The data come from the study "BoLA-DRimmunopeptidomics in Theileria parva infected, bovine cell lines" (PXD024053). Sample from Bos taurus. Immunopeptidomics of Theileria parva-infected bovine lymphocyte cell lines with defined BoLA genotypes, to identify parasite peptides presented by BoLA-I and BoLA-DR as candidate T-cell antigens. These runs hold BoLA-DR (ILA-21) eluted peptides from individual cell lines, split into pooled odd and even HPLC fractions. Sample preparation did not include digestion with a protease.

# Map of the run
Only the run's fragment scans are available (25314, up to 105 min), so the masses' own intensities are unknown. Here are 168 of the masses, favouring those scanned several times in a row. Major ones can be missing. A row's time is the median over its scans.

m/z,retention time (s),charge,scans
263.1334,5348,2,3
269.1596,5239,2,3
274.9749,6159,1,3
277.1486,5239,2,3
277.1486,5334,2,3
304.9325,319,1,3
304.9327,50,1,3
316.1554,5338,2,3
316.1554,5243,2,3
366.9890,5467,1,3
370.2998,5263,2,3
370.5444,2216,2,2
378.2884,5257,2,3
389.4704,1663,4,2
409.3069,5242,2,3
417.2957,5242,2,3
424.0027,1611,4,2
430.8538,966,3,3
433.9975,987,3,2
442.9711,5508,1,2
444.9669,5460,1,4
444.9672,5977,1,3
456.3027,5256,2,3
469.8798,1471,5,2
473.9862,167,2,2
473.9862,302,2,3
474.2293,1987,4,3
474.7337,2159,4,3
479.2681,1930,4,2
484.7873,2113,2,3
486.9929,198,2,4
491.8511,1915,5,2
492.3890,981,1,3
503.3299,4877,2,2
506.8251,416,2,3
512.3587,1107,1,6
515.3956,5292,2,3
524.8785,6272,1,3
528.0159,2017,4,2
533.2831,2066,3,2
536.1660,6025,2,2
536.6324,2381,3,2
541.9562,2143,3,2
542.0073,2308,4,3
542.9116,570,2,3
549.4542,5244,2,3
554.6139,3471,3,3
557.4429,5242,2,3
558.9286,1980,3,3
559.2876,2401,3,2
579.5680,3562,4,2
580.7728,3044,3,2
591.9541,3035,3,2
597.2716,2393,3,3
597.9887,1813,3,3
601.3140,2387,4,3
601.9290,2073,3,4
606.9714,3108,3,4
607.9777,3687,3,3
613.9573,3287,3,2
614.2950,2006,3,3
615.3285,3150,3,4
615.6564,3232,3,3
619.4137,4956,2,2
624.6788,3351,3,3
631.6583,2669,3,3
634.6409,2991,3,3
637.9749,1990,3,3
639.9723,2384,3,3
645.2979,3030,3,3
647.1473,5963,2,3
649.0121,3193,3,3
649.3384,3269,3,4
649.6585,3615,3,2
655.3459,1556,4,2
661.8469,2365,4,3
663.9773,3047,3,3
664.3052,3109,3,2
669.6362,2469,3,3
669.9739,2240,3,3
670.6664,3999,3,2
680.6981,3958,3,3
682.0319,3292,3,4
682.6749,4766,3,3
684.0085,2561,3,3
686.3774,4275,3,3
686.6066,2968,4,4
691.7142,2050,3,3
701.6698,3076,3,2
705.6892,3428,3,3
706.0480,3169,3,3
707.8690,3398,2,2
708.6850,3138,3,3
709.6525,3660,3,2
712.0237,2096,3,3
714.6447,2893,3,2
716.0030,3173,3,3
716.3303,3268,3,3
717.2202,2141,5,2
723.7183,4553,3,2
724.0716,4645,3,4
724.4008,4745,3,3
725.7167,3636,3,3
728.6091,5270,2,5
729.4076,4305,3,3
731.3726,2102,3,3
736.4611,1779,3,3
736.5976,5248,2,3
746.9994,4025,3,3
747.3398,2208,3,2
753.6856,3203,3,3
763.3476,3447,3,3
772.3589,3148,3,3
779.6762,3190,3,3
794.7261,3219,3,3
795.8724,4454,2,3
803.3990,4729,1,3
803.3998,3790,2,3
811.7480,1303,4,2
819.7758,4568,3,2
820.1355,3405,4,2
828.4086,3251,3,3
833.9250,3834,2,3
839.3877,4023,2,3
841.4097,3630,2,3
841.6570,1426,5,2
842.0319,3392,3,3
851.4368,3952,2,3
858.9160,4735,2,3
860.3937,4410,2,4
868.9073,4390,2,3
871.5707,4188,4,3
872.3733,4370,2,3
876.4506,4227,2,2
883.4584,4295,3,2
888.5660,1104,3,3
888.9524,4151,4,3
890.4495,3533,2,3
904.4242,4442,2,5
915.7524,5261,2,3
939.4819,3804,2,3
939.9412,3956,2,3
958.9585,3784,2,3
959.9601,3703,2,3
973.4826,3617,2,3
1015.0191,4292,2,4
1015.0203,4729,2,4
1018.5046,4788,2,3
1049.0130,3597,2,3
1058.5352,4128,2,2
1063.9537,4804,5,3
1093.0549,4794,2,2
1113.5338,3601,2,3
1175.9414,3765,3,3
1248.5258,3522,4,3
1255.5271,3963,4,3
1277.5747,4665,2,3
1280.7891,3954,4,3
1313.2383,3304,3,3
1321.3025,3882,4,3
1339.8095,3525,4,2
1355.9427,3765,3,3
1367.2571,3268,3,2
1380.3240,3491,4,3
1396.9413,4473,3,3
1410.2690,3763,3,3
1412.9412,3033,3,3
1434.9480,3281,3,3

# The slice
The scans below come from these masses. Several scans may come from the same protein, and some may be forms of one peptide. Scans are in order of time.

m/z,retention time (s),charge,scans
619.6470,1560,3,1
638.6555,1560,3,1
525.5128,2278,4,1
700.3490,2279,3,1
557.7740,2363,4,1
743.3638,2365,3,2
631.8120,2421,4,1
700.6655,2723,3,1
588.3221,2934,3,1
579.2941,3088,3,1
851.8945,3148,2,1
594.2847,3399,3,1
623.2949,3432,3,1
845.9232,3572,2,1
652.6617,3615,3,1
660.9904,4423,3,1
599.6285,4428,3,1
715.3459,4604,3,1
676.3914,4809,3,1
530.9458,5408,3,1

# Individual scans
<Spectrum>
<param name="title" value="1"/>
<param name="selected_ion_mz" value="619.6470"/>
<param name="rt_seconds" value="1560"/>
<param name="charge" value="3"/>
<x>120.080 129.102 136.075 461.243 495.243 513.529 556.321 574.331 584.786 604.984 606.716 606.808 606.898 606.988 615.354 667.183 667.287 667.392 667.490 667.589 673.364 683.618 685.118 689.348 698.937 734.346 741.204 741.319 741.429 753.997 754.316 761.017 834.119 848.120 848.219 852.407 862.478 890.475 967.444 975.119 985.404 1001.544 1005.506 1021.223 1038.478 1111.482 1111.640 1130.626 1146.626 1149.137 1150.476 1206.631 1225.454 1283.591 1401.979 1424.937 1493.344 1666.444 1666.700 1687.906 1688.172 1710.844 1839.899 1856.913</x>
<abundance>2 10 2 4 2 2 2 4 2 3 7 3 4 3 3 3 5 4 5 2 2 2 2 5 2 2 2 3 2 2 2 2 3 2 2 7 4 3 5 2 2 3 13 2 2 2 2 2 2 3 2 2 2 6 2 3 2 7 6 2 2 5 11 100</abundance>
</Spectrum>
Fragment assignments: 461.243 y4, 574.331 y5 +L, 689.348 y6 +D, 852.407 y7 +Y, 967.444 y8 +D, 1038.478 y9 +A, 890.475 b7, 1005.506 b8 +D, 584.786 b9^2 +Y, 1283.591 b10 +D, 1710.844 b14, 556.321 y5-H2O, 862.478 a7, 1856.913 prec, 136.075 imm. Y
Peptide call: RKEKYNADYDLSARQ (0.99)
From: Metaxin-1 (MTX1, Q2TBS1)

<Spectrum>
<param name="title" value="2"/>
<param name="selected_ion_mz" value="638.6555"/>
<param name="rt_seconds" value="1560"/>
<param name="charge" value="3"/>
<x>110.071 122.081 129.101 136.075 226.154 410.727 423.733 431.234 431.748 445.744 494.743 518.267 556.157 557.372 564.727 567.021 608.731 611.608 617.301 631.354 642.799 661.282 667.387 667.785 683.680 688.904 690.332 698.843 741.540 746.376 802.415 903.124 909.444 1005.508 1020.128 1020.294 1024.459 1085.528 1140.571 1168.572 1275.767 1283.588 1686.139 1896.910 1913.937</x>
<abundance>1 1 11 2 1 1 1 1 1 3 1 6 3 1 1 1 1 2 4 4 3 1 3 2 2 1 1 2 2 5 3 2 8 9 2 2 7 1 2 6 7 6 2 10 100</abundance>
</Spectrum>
Compared with scan 1, the neutral mass is about 57.03 Da heavier. Recurring here: that scan's b8 and b10. Shifted by that mass: scan 1's y4 to 518.267 (y5 here), y5 to 631.354 (y6 here), y6 to 746.376 (y7 here), y7 to 909.444 (y8 here), y8 to 1024.459 (y9 here).
Fragment assignments: 431.234 y4, 518.267 y5 +S, 631.354 y6 +L, 746.376 y7 +D, 909.444 y8 +Y, 1024.459 y9 +D, 445.744 b7^2, 1005.508 b8 +D, 1168.572 b9 +Y, 1283.588 b10 +D, 698.843 b11^2 +L, 802.415 b6-NH3, 494.743 b8-NH3^2, 690.332 b11-NH3^2, 1140.571 a9, 1913.937 prec, 136.075 imm. Y
Peptide call: RKEKYNADYDLSARQG (0.90)
From: Metaxin-1 (MTX1, Q2TBS1)

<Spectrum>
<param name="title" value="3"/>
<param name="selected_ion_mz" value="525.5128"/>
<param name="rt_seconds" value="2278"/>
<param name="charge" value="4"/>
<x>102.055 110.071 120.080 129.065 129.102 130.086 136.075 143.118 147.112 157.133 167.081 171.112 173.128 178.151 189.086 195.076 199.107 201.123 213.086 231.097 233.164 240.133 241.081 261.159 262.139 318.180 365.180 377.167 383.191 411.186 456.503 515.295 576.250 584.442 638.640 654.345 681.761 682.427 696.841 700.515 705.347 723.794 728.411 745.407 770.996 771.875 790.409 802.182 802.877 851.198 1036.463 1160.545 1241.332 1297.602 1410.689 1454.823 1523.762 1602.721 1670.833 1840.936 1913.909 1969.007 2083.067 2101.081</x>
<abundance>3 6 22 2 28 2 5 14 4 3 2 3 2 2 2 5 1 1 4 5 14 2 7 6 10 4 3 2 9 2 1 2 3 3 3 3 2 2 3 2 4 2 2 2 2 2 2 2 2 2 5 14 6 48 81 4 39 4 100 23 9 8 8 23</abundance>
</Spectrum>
Fragment assignments: 147.112 y1 +K, 262.139 y2 +D, 377.167 y3 +D, 189.086 y3^2, 1160.545 y10, 1297.602 y11 +H, 1410.689 y12 +L, 1523.762 y13 +I, 1670.833 y14 +F, 1840.936 y16 +GI, 129.102 y1-H2O, 130.086 y1-NH3, 696.841 y12-H2O^2, 241.081 b2-H2O, 411.186 b4-H2O, 102.055 a1, 231.097 a2, 143.118 internal GI-CO, 171.112 internal GI, 233.164 internal IF-CO, 261.159 internal IF, 318.180 internal GIF, 110.071 imm. H, 120.080 imm. F, 136.075 imm. Y
Peptide call: EEGIFILHGNRGVYHDDK (0.99)
From: Glucoside xylosyltransferase 1 (GXYLT1, A0A3Q1LRP0)

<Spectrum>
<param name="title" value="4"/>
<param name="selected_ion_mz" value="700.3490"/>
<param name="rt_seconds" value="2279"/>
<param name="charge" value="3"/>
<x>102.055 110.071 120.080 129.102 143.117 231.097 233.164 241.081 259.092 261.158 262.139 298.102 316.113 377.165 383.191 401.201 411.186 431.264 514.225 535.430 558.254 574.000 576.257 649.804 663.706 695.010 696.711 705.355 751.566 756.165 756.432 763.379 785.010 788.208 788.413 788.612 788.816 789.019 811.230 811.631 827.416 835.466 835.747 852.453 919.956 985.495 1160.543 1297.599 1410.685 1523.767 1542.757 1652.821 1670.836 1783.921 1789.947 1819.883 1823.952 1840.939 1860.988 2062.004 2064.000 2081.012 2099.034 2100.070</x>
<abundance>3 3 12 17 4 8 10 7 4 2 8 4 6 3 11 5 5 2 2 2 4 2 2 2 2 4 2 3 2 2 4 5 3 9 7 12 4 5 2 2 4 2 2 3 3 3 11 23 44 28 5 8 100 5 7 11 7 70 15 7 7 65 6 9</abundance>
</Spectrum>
Same neutral mass as scan 3, in a different charge state and at about the same time. The peaks in common include scan 3's y2, y3, y10, y11, y12, y13, y14 and y16.
Fragment assignments: 262.139 y2 +DK, 377.165 y3 +D, 514.225 y4 +H, 1160.543 y10, 1297.599 y11 +H, 1410.685 y12 +L, 1523.767 y13 +I, 1670.836 y14 +F, 1783.921 y15 +I, 1840.939 y16 +G, 985.495 y17^2 +E, 259.092 b2 +EE, 316.113 b3 +G, 129.102 y1-H2O, 1652.821 y14-H2O, 827.416 y14-NH3^2, 241.081 b2-H2O, 298.102 b3-H2O, 411.186 b4-H2O, 558.254 b5-H2O, 1819.883 b16-H2O, 102.055 a1, 231.097 a2, 2099.034 prec, 233.164 internal IF-CO, 261.158 internal IF, 431.264 internal GIFI, 110.071 imm. H, 120.080 imm. F
Peptide call: EEGIFILHGNRGVYHDDK (0.99)
From: Glucoside xylosyltransferase 1 (GXYLT1, A0A3Q1LRP0)

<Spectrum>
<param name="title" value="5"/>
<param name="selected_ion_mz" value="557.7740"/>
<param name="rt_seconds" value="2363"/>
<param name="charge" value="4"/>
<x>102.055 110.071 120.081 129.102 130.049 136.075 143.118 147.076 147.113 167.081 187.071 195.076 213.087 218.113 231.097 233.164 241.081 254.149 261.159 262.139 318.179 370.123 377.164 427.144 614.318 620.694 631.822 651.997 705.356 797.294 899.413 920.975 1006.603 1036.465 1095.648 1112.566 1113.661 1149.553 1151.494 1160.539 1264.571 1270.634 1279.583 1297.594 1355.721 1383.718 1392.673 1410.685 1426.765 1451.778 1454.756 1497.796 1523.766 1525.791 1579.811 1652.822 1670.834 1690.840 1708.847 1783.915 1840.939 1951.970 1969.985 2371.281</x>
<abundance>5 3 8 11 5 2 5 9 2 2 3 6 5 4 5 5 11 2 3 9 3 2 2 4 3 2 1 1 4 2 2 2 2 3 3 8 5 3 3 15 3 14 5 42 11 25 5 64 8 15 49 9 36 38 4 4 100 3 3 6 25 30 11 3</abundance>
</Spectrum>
Relative to scan 4, the neutral mass is about 129.04 Da heavier. The peaks in common include scan 4's y3, y10, y11, y12, y13, y14, y15 and y16.
Fragment assignments: 147.113 y1 +K, 262.139 y2 +D, 377.164 y3 +D, 1160.539 y10, 1297.594 y11 +H, 1410.685 y12 +L, 1523.766 y13 +I, 1670.834 y14 +F, 1783.915 y15 +I, 1840.939 y16 +G, 920.975 y16^2, 614.318 y16^3, 1969.985 y17 +E, 129.102 y1-H2O, 1279.583 y11-H2O, 1392.673 y12-H2O, 1652.822 y14-H2O, 1951.970 y17-H2O, 241.081 b2-H2O, 370.123 b3-H2O, 427.144 b4-H2O, 102.055 a1, 231.097 a2, 187.071 internal EG, 233.164 internal IF-CO, 261.159 internal IF, 318.179 internal GIF, 110.071 imm. H, 120.081 imm. F, 136.075 imm. Y
Peptide call: EEEGIFILHGNRGVYHDDK (0.99)
From: Glucoside xylosyltransferase 1 (GXYLT1, A0A3Q1LRP0)

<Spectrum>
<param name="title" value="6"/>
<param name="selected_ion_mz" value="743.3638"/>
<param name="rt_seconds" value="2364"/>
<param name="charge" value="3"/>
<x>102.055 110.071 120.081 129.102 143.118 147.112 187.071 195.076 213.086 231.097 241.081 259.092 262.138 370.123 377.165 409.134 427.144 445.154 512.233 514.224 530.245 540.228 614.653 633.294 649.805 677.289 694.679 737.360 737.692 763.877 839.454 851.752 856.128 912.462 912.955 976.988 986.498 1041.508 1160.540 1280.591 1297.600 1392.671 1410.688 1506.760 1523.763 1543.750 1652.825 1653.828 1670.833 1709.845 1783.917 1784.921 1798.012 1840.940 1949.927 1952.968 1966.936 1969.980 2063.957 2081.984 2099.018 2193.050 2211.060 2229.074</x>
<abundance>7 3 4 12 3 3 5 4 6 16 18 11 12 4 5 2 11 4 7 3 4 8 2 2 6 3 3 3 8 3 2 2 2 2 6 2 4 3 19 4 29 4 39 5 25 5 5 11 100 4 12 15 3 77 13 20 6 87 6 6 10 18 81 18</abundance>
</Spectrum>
Same neutral mass as scan 5, in a different charge state and at about the same time. Shared peaks include that scan's y10, y11, y12, y13, y14, y15, y16 and y17.
Fragment assignments: 147.112 y1 +K, 262.138 y2 +D, 377.165 y3 +D, 514.224 y4 +H, 677.289 y5 +Y, 1160.540 y10, 1297.600 y11 +H, 1410.688 y12 +L, 1523.763 y13 +I, 1670.833 y14 +F, 1783.917 y15 +I, 1840.940 y16 +G, 1969.980 y17 +E, 2099.018 y18 +E, 259.092 b2 +EE, 445.154 b4 +EG, 1966.936 b17, 129.102 y1-H2O, 1392.671 y12-H2O, 1652.825 y14-H2O, 912.462 y16-NH3^2, 1952.968 y17-NH3, 976.988 y17-NH3^2, 241.081 b2-H2O, 370.123 b3-H2O, 427.144 b4-H2O, 540.228 b5-H2O, 2063.957 b18-H2O, 102.055 a1, 231.097 a2, 737.360 prec-H2O^3, 187.071 internal EG, 110.071 imm. H, 120.081 imm. F, 1784.921 y15 iso1
Peptide call: EEEGIFILHGNRGVYHDDK (0.99)
From: Glucoside xylosyltransferase 1 (GXYLT1, A0A3Q1LRP0)

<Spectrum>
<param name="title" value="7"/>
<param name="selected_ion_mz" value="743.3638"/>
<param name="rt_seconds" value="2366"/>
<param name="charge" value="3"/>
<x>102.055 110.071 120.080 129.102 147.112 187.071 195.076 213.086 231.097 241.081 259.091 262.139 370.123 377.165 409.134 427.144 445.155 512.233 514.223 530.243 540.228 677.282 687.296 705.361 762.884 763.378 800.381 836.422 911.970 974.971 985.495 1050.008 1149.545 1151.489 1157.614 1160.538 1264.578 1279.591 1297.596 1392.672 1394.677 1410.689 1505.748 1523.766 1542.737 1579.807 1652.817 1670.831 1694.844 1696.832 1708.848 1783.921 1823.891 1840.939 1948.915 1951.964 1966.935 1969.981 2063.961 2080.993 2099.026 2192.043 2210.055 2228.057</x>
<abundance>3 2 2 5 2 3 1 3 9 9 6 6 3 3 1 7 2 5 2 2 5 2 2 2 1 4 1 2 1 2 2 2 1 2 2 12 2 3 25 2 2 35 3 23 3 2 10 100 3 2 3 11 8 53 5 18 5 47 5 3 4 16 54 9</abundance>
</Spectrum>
The same precursor as scan 6 and at about the same time. The peaks in common include that scan's y11, y12, y13, y14, y15, y16, y17 and y18.
Fragment assignments: 147.112 y1 +K, 262.139 y2 +D, 377.165 y3 +D, 514.223 y4 +H, 677.282 y5 +Y, 1160.538 y10, 1297.596 y11 +H, 1410.689 y12 +L, 1523.766 y13 +I, 1670.831 y14 +F, 1783.921 y15 +I, 1840.939 y16 +G, 1969.981 y17 +E, 985.495 y17^2, 2099.026 y18 +E, 1050.008 y18^2, 259.091 b2 +EE, 445.155 b4 +EG, 1966.935 b17, 129.102 y1-H2O, 1279.591 y11-H2O, 1392.672 y12-H2O, 1505.748 y13-H2O, 1652.817 y14-H2O, 911.970 y16-H2O^2, 1951.964 y17-H2O, 241.081 b2-H2O, 370.123 b3-H2O, 427.144 b4-H2O, 540.228 b5-H2O, 687.296 b6-H2O, 800.381 b7-H2O, 1696.832 b15-H2O, 1948.915 b17-H2O, 974.971 b17-H2O^2, 2063.961 b18-H2O, 102.055 a1, 231.097 a2, 2228.057 prec, 187.071 internal EG, 110.071 imm. H, 120.080 imm. F
Peptide call: EEEGIFILHGNRGVYHDDK (0.99)
From: Glucoside xylosyltransferase 1 (GXYLT1, A0A3Q1LRP0)

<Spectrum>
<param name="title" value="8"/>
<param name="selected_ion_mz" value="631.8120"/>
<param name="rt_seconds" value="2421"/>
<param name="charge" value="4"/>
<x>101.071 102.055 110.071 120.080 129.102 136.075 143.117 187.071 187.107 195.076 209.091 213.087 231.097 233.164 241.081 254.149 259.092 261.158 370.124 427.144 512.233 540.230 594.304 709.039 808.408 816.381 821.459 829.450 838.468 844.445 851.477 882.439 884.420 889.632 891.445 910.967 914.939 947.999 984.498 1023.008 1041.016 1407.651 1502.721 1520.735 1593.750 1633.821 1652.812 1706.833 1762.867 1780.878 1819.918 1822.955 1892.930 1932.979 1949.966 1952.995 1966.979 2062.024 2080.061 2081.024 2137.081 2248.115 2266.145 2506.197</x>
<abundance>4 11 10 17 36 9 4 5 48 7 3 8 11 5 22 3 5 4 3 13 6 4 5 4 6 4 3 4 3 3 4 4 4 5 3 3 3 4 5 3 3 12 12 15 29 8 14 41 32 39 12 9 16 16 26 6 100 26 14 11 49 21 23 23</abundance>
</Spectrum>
Relative to scan 6, the neutral mass is about 296.15 Da heavier. The peaks in common include that scan's b2. Moved by the same mass: scan 6's y11 to 1593.750 (y14 here), y12 to 1706.833 (y15 here), y13 to 1819.918 (y16 here), y15 to 2080.061 (y18 here), y16 to 2137.081 (y19 here).
Fragment assignments: 187.107 y2 +PA, 1593.750 y14, 1706.833 y15 +L, 1819.918 y16 +I, 2080.061 y18 +IF, 2137.081 y19 +G, 2266.145 y20 +E, 259.092 b2 +EE, 1949.966 y17-NH3, 2248.115 y20-H2O, 241.081 b2-H2O, 370.124 b3-H2O, 427.144 b4-H2O, 540.230 b5-H2O, 102.055 a1, 231.097 a2, 187.071 internal EG, 233.164 internal IF-CO, 261.158 internal IF, 101.071 imm. Q, 110.071 imm. H, 120.080 imm. F, 136.075 imm. Y
Peptide call: EEEGIFILHGNRGVYHDDKQPA (0.90)
From: Glucoside xylosyltransferase 1 (GXYLT1, A0A3Q1LRP0)

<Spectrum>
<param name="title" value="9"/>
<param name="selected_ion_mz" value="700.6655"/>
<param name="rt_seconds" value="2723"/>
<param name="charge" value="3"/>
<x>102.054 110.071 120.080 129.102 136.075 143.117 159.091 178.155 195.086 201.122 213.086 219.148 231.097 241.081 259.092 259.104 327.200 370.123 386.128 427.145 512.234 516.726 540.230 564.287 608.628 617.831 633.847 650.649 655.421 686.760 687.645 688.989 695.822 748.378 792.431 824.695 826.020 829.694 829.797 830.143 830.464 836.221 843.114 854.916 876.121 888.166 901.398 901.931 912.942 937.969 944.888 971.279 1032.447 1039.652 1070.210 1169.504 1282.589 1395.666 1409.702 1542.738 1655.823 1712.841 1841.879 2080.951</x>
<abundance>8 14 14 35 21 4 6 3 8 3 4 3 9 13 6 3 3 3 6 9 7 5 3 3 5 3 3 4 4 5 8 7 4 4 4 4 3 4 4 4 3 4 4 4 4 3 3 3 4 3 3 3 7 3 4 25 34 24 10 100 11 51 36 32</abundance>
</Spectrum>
Against scan 5, the neutral mass is about 128.09 Da lighter. Shifted by that mass: scan 5's y10 to 1032.447 (y9 here), y11 to 1169.504 (y10 here), y12 to 1282.589 (y11 here), y13 to 1395.666 (y12 here), y14 to 1542.738 (y13 here).
Fragment assignments: 386.128 y3 +HDD, 1032.447 y9, 516.726 y9^2, 1169.504 y10 +H, 1282.589 y11 +L, 1395.666 y12 +I, 1542.738 y13 +F, 1655.823 y14 +I, 1712.841 y15 +G, 1841.879 y16 +E, 259.092 b2 +EE, 912.942 y16-NH3^2, 241.081 b2-H2O, 370.123 b3-H2O, 427.145 b4-H2O, 540.230 b5-H2O, 102.054 a1, 231.097 a2, 195.086 internal HG, 110.071 imm. H, 120.080 imm. F, 136.075 imm. Y
Peptide call: EEEGIFILHGNRGVYHDD (0.99)
From: Glucoside xylosyltransferase 1 (GXYLT1, A0A3Q1LRP0)

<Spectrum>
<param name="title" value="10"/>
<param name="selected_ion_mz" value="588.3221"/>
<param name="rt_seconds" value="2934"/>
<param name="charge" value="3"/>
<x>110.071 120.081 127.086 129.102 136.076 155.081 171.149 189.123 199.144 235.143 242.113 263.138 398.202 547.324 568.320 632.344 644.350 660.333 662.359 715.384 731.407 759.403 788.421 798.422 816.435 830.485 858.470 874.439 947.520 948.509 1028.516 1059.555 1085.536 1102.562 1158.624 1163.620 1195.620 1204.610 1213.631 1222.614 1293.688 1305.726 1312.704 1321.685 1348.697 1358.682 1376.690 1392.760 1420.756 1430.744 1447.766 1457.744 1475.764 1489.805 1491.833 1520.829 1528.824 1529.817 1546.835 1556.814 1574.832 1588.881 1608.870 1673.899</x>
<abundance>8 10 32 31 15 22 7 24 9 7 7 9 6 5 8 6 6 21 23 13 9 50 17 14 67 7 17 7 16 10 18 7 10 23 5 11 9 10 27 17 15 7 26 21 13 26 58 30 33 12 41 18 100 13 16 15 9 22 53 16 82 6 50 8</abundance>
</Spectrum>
Fragment assignments: 189.123 y2 +VA, 947.520 y9, 1608.870 y15, 155.081 b2 +GP, 242.113 b3 +S, 568.320 b6 +AVR, 715.384 b7 +F, 816.435 b8 +T, 1028.516 b10 +PD, 1085.536 b11 +G, 1213.631 b12 +K, 1376.690 b13 +Y, 1475.764 b14 +V, 1574.832 b15 +V, 1673.899 b16 +V, 798.422 b8-H2O, 1358.682 b13-H2O, 1457.744 b14-H2O, 1556.814 b15-H2O, 127.086 a2, 1348.697 a13, 1447.766 a14, 1546.835 a15, 171.149 internal VV-CO, 199.144 internal VV, 235.143 internal YV-CO, 263.138 internal YV, 398.202 internal PDGK, 660.333 internal PDGKYV, 120.081 imm. F, 136.076 imm. Y
Peptide call: GPSAVRFTPDGKYVVVA (0.99)
From: NHL repeat-containing protein 3 (NHLRC3, A0A3Q1LRT0)

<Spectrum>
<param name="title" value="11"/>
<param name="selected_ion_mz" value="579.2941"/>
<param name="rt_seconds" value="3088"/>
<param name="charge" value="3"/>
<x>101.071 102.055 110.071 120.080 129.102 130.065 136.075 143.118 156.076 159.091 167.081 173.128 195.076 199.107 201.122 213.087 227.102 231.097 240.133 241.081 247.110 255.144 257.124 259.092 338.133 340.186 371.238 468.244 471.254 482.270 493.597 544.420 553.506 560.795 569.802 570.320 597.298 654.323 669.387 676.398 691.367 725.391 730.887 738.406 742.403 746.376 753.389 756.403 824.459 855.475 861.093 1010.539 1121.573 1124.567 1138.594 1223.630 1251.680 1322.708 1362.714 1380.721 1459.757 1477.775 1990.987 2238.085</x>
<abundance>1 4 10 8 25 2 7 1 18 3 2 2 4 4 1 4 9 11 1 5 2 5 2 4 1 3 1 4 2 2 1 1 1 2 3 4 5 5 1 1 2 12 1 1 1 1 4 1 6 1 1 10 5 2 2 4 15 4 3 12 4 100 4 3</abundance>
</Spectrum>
Fragment assignments: 156.076 y1 +H, 255.144 y2 +V, 482.270 y5 +GAV, 597.298 y6 +D, 725.391 y7 +K, 824.459 y8 +V, 1010.539 y9 +W, 1138.594 y10 +Q, 569.802 y10^2, 1251.680 y11 +I, 1380.721 y12 +E, 1477.775 y13 +P, 259.092 b2 +EE, 560.795 y10-H2O^2, 1362.714 y12-H2O, 1459.757 y13-H2O, 241.081 b2-H2O, 338.133 b3-H2O, 102.055 a1, 231.097 a2, 199.107 internal EP-CO, 227.102 internal EP, 340.186 internal PEI, 468.244 internal PEIQ, 654.323 internal PEIQW, 753.389 internal PEIQWV, 101.071 imm. Q, 110.071 imm. H, 159.091 imm. W
Peptide call: EEPEIQWVKDGAVVH (0.99)
From: Tyrosine-protein kinase receptor TYRO3 (TYRO3, A0A3Q1LRR9)

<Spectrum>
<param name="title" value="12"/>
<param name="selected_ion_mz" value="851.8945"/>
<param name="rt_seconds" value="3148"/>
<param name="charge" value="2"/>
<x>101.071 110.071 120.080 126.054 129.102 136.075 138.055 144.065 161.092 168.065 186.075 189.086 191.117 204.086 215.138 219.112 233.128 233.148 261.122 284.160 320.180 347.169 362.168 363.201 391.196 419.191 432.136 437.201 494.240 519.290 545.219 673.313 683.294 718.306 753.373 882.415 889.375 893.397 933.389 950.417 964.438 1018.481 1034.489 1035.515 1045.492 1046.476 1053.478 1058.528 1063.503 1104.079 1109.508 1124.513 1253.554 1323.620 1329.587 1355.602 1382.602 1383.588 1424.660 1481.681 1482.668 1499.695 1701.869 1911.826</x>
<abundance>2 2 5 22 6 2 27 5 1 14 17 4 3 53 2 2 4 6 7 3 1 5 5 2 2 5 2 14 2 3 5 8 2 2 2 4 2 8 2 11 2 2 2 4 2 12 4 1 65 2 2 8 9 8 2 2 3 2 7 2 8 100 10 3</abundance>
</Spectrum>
Fragment assignments: none made
Peptide call: no confident match

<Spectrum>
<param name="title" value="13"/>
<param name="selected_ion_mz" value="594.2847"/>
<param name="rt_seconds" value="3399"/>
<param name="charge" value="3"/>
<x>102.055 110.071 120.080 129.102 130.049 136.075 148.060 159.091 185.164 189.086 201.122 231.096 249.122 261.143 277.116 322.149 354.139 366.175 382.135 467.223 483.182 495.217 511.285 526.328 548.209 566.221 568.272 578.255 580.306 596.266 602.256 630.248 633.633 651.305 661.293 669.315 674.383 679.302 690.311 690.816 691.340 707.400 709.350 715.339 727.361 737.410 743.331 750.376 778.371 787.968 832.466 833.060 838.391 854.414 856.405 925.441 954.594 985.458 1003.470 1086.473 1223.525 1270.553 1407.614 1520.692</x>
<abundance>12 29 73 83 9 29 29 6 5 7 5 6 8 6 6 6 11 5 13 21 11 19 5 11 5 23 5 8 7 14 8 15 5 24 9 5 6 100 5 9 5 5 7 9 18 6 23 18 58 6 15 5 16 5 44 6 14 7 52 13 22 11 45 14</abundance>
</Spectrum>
Fragment assignments: 148.060 y1 +E, 261.143 y2 +L, 511.285 y4 +HI, 727.361 y6 +TD, 856.405 y7 +E, 1003.470 y8 +F, 322.149 b3 +SPH, 566.221 b5 +ED, 679.302 b6 +I, 778.371 b7 +V, 925.441 b8 +F, 1270.553 b11 +ETD, 1407.614 b12 +H, 1520.692 b13 +I, 130.049 y1-H2O, 709.350 y6-H2O, 838.391 y7-H2O, 985.458 y8-H2O, 548.209 b5-H2O, 661.293 b6-H2O, 651.305 a6, 750.376 a7, 231.096 internal ET, 249.122 internal FE-CO, 277.116 internal FE, 354.139 internal TDH, 366.175 internal DHI, 382.135 internal HED, 467.223 internal TDHI, 483.182 internal ETDH, 495.217 internal HEDI, 691.340 internal PHEDIV, 102.055 imm. E, 110.071 imm. H, 120.080 imm. F
Peptide call: SPHEDIVFETDHILE (0.99)
From: Syntaxin-11 (STX11, A0AAA9TUZ8)

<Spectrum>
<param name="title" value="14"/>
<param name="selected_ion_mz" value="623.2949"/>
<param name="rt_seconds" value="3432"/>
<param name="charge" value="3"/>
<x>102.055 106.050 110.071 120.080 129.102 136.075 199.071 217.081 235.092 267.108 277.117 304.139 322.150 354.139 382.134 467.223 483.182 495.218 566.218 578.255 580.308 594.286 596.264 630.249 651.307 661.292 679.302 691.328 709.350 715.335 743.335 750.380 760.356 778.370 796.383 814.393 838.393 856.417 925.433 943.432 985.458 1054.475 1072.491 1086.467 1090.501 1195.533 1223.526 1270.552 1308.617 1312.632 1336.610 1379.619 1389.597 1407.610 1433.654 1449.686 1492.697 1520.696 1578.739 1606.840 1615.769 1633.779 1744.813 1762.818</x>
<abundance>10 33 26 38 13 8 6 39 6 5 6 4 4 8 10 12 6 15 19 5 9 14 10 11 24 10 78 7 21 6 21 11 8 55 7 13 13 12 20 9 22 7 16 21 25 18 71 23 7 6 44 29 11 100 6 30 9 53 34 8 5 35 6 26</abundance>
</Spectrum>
Compared with scan 13, this peptide measures about 87.03 Da heavier. Shared peaks include that scan's b3, b5, b6, b7, b8, b11, b12 and b13. Shifted by that mass: that scan's y1 to 235.092 (y2 here), y6 to 814.393 (y7 here), y7 to 943.432 (y8 here), y8 to 1090.501 (y9 here).
Fragment assignments: 106.050 y1 +S, 235.092 y2 +E, 814.393 y7, 943.432 y8 +E, 1090.501 y9 +F, 709.350 y12^2 +DIV, 594.286 y15^3 +PHE, 322.150 b3 +SPH, 566.218 b5 +ED, 679.302 b6 +I, 778.370 b7 +V, 925.433 b8 +F, 1054.475 b9 +E, 1270.552 b11 +TD, 1407.610 b12 +H, 1520.696 b13 +I, 1633.779 b14 +L, 1762.818 b15 +E, 217.081 y2-H2O, 580.308 y5-H2O, 796.383 y7-H2O, 1072.491 y9-H2O, 304.139 b3-H2O, 661.292 b6-H2O, 760.356 b7-H2O, 1389.597 b12-H2O, 1615.769 b14-H2O, 1744.813 b15-H2O, 651.307 a6, 750.380 a7, 1379.619 a12, 1492.697 a13, 267.108 internal HE, 277.117 internal FE, 354.139 internal TDH, 382.134 internal HED, 467.223 internal TDHI, 483.182 internal ETDH, 495.218 internal HEDI, 102.055 imm. E, 110.071 imm. H, 120.080 imm. F
Peptide call: SPHEDIVFETDHILES (0.99)
From: Syntaxin-11 (STX11, A0AAA9TUZ8)

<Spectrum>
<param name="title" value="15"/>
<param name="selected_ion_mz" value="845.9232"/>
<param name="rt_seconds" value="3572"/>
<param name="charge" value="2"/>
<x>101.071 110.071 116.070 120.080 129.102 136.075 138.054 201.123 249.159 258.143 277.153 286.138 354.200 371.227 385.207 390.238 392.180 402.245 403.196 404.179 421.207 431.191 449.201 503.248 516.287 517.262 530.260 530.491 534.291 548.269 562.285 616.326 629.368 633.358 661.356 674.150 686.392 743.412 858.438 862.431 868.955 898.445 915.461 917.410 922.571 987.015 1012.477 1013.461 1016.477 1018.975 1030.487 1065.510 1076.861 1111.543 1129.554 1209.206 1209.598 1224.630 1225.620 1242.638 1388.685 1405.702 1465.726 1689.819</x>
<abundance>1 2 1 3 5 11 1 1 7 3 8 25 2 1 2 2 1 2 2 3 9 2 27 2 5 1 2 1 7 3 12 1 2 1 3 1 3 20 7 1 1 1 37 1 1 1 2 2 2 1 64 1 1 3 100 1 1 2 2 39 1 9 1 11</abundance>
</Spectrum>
Fragment assignments: 402.245 y3 +NRL, 516.287 y4 +N, 629.368 y5 +L, 686.392 y6 +G, 743.412 y7 +G, 858.438 y8 +D, 915.461 y9 +G, 1030.487 y10 +D, 1129.554 y11 +V, 1242.638 y12 +I, 1405.702 y13 +Y, 286.138 b3 +GDI, 449.201 b4 +Y, 562.285 b5 +I, 661.356 b6 +V, 421.207 y8-NH3^2, 1012.477 y10-H2O, 1013.461 y10-NH3, 1111.543 y11-H2O, 1224.630 y12-H2O, 1225.620 y12-NH3, 1388.685 y13-NH3, 431.191 b4-H2O, 258.143 a3, 534.291 a5, 633.358 a6, 249.159 internal IY-CO, 277.153 internal IY, 385.207 internal IVDG, 390.238 internal IYI, 392.180 internal DIY, 136.075 imm. Y
Peptide call: GDIYIVDGDGGLNNRL (0.99)
From: NHL repeat-containing protein 3 (NHLRC3, A0A3Q1LRT0)

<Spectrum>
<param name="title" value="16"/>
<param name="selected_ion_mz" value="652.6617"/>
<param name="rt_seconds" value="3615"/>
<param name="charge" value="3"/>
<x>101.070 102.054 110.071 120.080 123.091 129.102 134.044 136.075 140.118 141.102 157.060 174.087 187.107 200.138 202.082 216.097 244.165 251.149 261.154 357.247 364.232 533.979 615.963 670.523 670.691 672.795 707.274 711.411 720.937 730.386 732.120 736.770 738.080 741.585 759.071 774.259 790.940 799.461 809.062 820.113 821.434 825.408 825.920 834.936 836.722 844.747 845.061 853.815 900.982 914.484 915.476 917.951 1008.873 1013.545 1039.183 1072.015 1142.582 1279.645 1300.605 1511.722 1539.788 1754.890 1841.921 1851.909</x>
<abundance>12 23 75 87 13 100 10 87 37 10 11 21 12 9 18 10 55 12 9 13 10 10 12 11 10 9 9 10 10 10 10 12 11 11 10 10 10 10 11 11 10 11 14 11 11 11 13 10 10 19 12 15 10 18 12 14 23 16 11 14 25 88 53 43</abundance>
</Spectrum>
Fragment assignments: 244.165 y2 +PK, 357.247 y3 +L, 799.461 y7, 914.484 y8 +D, 1013.545 y9 +V, 1142.582 y10 +E, 1279.645 y11 +H, 1539.788 y13 +FL, 1754.890 y15 +SQ, 1841.921 y16 +S, 202.082 b2 +NS, 129.102 y1-H2O, 825.920 y14-NH3^2, 174.087 a2, 216.097 internal SQ, 251.149 internal LH, 101.070 imm. Q, 102.054 imm. E, 110.071 imm. H, 120.080 imm. F
Peptide call: NSSQFLHEVDVEDVLPK (0.99)
From: Nuclear factor of activated T-cells, cytoplasmic 1 (NFATC1, P98201)

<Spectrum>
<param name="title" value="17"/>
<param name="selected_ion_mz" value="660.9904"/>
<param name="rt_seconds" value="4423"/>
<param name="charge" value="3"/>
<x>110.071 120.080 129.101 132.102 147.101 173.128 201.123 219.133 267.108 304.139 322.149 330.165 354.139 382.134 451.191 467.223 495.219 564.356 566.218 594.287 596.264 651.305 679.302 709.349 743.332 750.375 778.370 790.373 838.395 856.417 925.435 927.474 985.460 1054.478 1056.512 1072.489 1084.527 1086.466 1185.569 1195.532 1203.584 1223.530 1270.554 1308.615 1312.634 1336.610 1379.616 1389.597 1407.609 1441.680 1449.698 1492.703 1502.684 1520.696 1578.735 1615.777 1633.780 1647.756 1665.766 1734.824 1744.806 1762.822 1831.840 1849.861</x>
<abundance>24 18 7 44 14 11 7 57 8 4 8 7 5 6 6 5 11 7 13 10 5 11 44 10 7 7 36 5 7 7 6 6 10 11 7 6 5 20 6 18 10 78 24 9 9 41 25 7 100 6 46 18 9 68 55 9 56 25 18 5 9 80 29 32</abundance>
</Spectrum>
Against scan 14, this peptide measures about 113.09 Da heavier. Shared peaks include that scan's b7, b8, b9, b11, b12, b13, b14 and b15. Shifted by that mass: that scan's y1 to 219.133 (y2 here), y7 to 927.474 (y8 here), y8 to 1056.512 (y9 here), y9 to 1203.584 (y10 here).
Fragment assignments: 132.102 y1 +L, 219.133 y2 +S, 927.474 y8, 1056.512 y9 +E, 1203.584 y10 +F, 322.149 b3 +SPH, 451.191 b4 +E, 566.218 b5 +D, 679.302 b6 +I, 778.370 b7 +V, 925.435 b8 +F, 1054.478 b9 +E, 1270.554 b11 +TD, 1407.609 b12 +H, 1520.696 b13 +I, 1633.780 b14 +L, 1762.822 b15 +E, 1849.861 b16 +S, 201.123 y2-H2O, 330.165 y3-H2O, 1185.569 y10-H2O, 304.139 b3-H2O, 1389.597 b12-H2O, 1502.684 b13-H2O, 1615.777 b14-H2O, 1744.806 b15-H2O, 1831.840 b16-H2O, 651.305 a6, 750.375 a7, 1379.616 a12, 1492.703 a13, 1734.824 a15, 267.108 internal HE, 354.139 internal TDH, 382.134 internal HED, 467.223 internal TDHI, 495.219 internal HEDI, 110.071 imm. H, 120.080 imm. F
Peptide call: SPHEDIVFETDHILESL (0.99)
From: Syntaxin-11 (STX11, A0AAA9TUZ8)

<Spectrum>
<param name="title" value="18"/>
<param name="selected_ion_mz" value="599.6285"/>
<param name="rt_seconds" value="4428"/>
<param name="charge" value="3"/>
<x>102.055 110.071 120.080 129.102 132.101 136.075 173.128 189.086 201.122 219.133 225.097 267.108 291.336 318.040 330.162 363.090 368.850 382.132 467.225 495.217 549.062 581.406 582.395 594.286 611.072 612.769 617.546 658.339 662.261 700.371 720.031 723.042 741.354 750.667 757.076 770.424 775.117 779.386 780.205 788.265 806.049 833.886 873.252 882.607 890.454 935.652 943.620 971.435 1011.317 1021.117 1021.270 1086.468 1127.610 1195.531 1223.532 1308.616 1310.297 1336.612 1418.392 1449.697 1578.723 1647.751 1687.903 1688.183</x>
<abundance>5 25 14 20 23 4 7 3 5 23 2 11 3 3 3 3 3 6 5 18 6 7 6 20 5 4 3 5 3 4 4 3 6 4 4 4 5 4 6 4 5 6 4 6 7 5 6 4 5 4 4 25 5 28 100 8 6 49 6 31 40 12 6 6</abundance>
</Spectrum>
Compared with scan 17, the neutral mass is about 184.09 Da lighter. Recurring here: that scan's y1 and y2. Moved by the same mass: that scan's b4 to 267.108 (b2 here), b5 to 382.132 (b3 here), b6 to 495.217 (b4 here), b7 to 594.286 (b5 here), b8 to 741.354 (b6 here).
Fragment assignments: 132.101 y1 +L, 219.133 y2 +S, 267.108 b2 +HE, 382.132 b3 +D, 495.217 b4 +I, 594.286 b5 +V, 741.354 b6 +F, 971.435 b8 +ET, 1086.468 b9 +D, 1223.532 b10 +H, 1336.612 b11 +I, 1449.697 b12 +L, 1578.723 b13 +E, 201.122 y2-H2O, 330.162 y3-H2O, 1647.751 b14-H2O, 467.225 a4, 1195.531 a10, 1308.616 a11, 102.055 imm. E, 110.071 imm. H, 120.080 imm. F
Peptide call: HEDIVFETDHILESL (0.99)
From: Syntaxin-11 (STX11, A0AAA9TUZ8)

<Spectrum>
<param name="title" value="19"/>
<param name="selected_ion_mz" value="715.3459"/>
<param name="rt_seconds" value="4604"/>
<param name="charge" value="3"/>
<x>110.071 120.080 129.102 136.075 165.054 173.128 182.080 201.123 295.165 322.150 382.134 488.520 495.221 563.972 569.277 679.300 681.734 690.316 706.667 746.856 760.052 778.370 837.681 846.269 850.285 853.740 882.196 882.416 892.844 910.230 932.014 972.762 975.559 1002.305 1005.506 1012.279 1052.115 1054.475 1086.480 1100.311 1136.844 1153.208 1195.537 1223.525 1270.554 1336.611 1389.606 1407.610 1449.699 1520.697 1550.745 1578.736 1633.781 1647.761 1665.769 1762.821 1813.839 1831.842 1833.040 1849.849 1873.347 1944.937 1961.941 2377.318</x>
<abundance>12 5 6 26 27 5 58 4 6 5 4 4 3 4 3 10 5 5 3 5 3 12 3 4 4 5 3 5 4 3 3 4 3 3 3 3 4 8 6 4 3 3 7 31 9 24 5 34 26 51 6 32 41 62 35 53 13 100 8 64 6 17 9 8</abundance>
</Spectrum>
Against scan 17, this peptide measures about 163.07 Da heavier. Shared peaks include scan 17's b7, b9, b11, b12, b13, b14, b15 and b16. Shifted by that mass: scan 17's y1 to 295.165 (y2 here).
Fragment assignments: 182.080 y1 +Y, 295.165 y2 +L, 322.150 b3 +SPH, 679.300 b6 +EDI, 778.370 b7 +V, 1054.475 b9 +FE, 1270.554 b11 +TD, 1407.610 b12 +H, 1520.697 b13 +I, 1633.781 b14 +L, 1762.821 b15 +E, 1849.849 b16 +S, 1389.606 b12-H2O, 1831.842 b16-H2O, 1944.937 b17-H2O, 173.128 internal SL-CO, 201.123 internal SL, 382.134 internal HED, 495.221 internal HEDI, 110.071 imm. H, 120.080 imm. F, 136.075 imm. Y
Peptide call: SPHEDIVFETDHILESLY (0.99)
From: Syntaxin-11 (STX11, A0AAA9TUZ8)

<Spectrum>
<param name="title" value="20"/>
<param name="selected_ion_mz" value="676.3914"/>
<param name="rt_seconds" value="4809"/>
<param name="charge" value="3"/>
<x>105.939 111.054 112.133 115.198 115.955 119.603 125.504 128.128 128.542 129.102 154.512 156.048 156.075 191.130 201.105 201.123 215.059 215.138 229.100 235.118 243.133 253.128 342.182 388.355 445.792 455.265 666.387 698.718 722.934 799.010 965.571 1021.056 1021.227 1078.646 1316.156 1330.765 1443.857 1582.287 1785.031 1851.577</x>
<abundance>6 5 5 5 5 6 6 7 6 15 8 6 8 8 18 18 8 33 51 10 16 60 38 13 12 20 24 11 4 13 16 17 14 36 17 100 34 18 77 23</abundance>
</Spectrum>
Fragment assignments: 156.075 y1 +H, 253.128 y2 +P, 445.792 y8^2, 1330.765 y12, 1443.857 y13 +I, 1785.031 y16 +PMI, 243.133 b2 +LE, 235.118 y2-H2O, 215.138 a2, 201.105 internal PM-CO, 229.100 internal PM, 342.182 internal PMI, 455.265 internal PMII
Peptide call: LEPMIIPDLDLKAVLIPH (0.90)
From: SEC23-interacting protein (SEC23IP, A0AAA9TNE8)

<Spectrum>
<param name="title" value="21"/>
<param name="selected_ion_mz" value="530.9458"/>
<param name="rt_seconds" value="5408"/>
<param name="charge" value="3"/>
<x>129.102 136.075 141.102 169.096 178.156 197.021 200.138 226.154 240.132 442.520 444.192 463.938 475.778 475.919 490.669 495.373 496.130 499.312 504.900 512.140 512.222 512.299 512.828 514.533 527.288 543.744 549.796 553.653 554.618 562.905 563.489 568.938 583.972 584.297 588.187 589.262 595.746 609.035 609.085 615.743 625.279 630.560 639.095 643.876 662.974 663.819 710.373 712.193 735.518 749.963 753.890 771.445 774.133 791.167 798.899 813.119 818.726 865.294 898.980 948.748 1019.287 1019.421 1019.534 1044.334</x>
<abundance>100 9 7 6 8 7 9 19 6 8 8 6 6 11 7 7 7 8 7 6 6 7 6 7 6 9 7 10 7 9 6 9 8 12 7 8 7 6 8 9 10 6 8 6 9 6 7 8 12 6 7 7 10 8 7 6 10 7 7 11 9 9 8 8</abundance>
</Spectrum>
Fragment assignments: none made
Peptide call: no peptide assigned

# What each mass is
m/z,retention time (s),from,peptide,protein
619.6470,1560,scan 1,RKEKYNADYDLSARQ,MTX1
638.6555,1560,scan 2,RKEKYNADYDLSARQG,MTX1
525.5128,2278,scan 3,EEGIFILHGNRGVYHDDK,GXYLT1
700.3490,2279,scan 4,EEGIFILHGNRGVYHDDK,GXYLT1
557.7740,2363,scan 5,EEEGIFILHGNRGVYHDDK,GXYLT1
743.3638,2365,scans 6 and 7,EEEGIFILHGNRGVYHDDK,GXYLT1
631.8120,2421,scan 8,EEEGIFILHGNRGVYHDDKQPA,GXYLT1
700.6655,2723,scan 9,EEEGIFILHGNRGVYHDD,GXYLT1
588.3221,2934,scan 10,GPSAVRFTPDGKYVVVA,NHLRC3
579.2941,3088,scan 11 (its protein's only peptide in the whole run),EEPEIQWVKDGAVVH,TYRO3 (rests on one peptide)
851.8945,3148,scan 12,unknown,-
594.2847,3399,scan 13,SPHEDIVFETDHILE,STX11
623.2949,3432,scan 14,SPHEDIVFETDHILES,STX11
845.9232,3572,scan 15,GDIYIVDGDGGLNNRL,NHLRC3
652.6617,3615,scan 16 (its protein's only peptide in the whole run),NSSQFLHEVDVEDVLPK,NFATC1 (rests on one peptide)
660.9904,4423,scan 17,SPHEDIVFETDHILESL,STX11
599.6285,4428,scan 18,HEDIVFETDHILESL,STX11
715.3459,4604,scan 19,SPHEDIVFETDHILESLY,STX11
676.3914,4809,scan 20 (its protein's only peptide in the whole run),LEPMIIPDLDLKAVLIPH,SEC23IP (rests on one peptide)
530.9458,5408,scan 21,unknown,-

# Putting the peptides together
- Scans 1 and 2: 2 peptides of Metaxin-1 (MTX1, Q2TBS1). These scans cover residues 75-90 of its 317 residues.
- Scans 3, 4, 5, 6, 7, 8 and 9: 4 peptides of Glucoside xylosyltransferase 1 (GXYLT1, A0A3Q1LRP0). These scans cover residues 356-377 of its 440 residues.
- Scans 10 and 15: 2 peptides of NHL repeat-containing protein 3 (NHLRC3, A0A3Q1LRT0). These scans cover residues 177-192 and 261-277 of its 375 residues.
- Scans 13, 14, 17, 18 and 19: 5 peptides of Syntaxin-11 (STX11, A0AAA9TUZ8). These scans cover residues 52-69 of its 311 residues.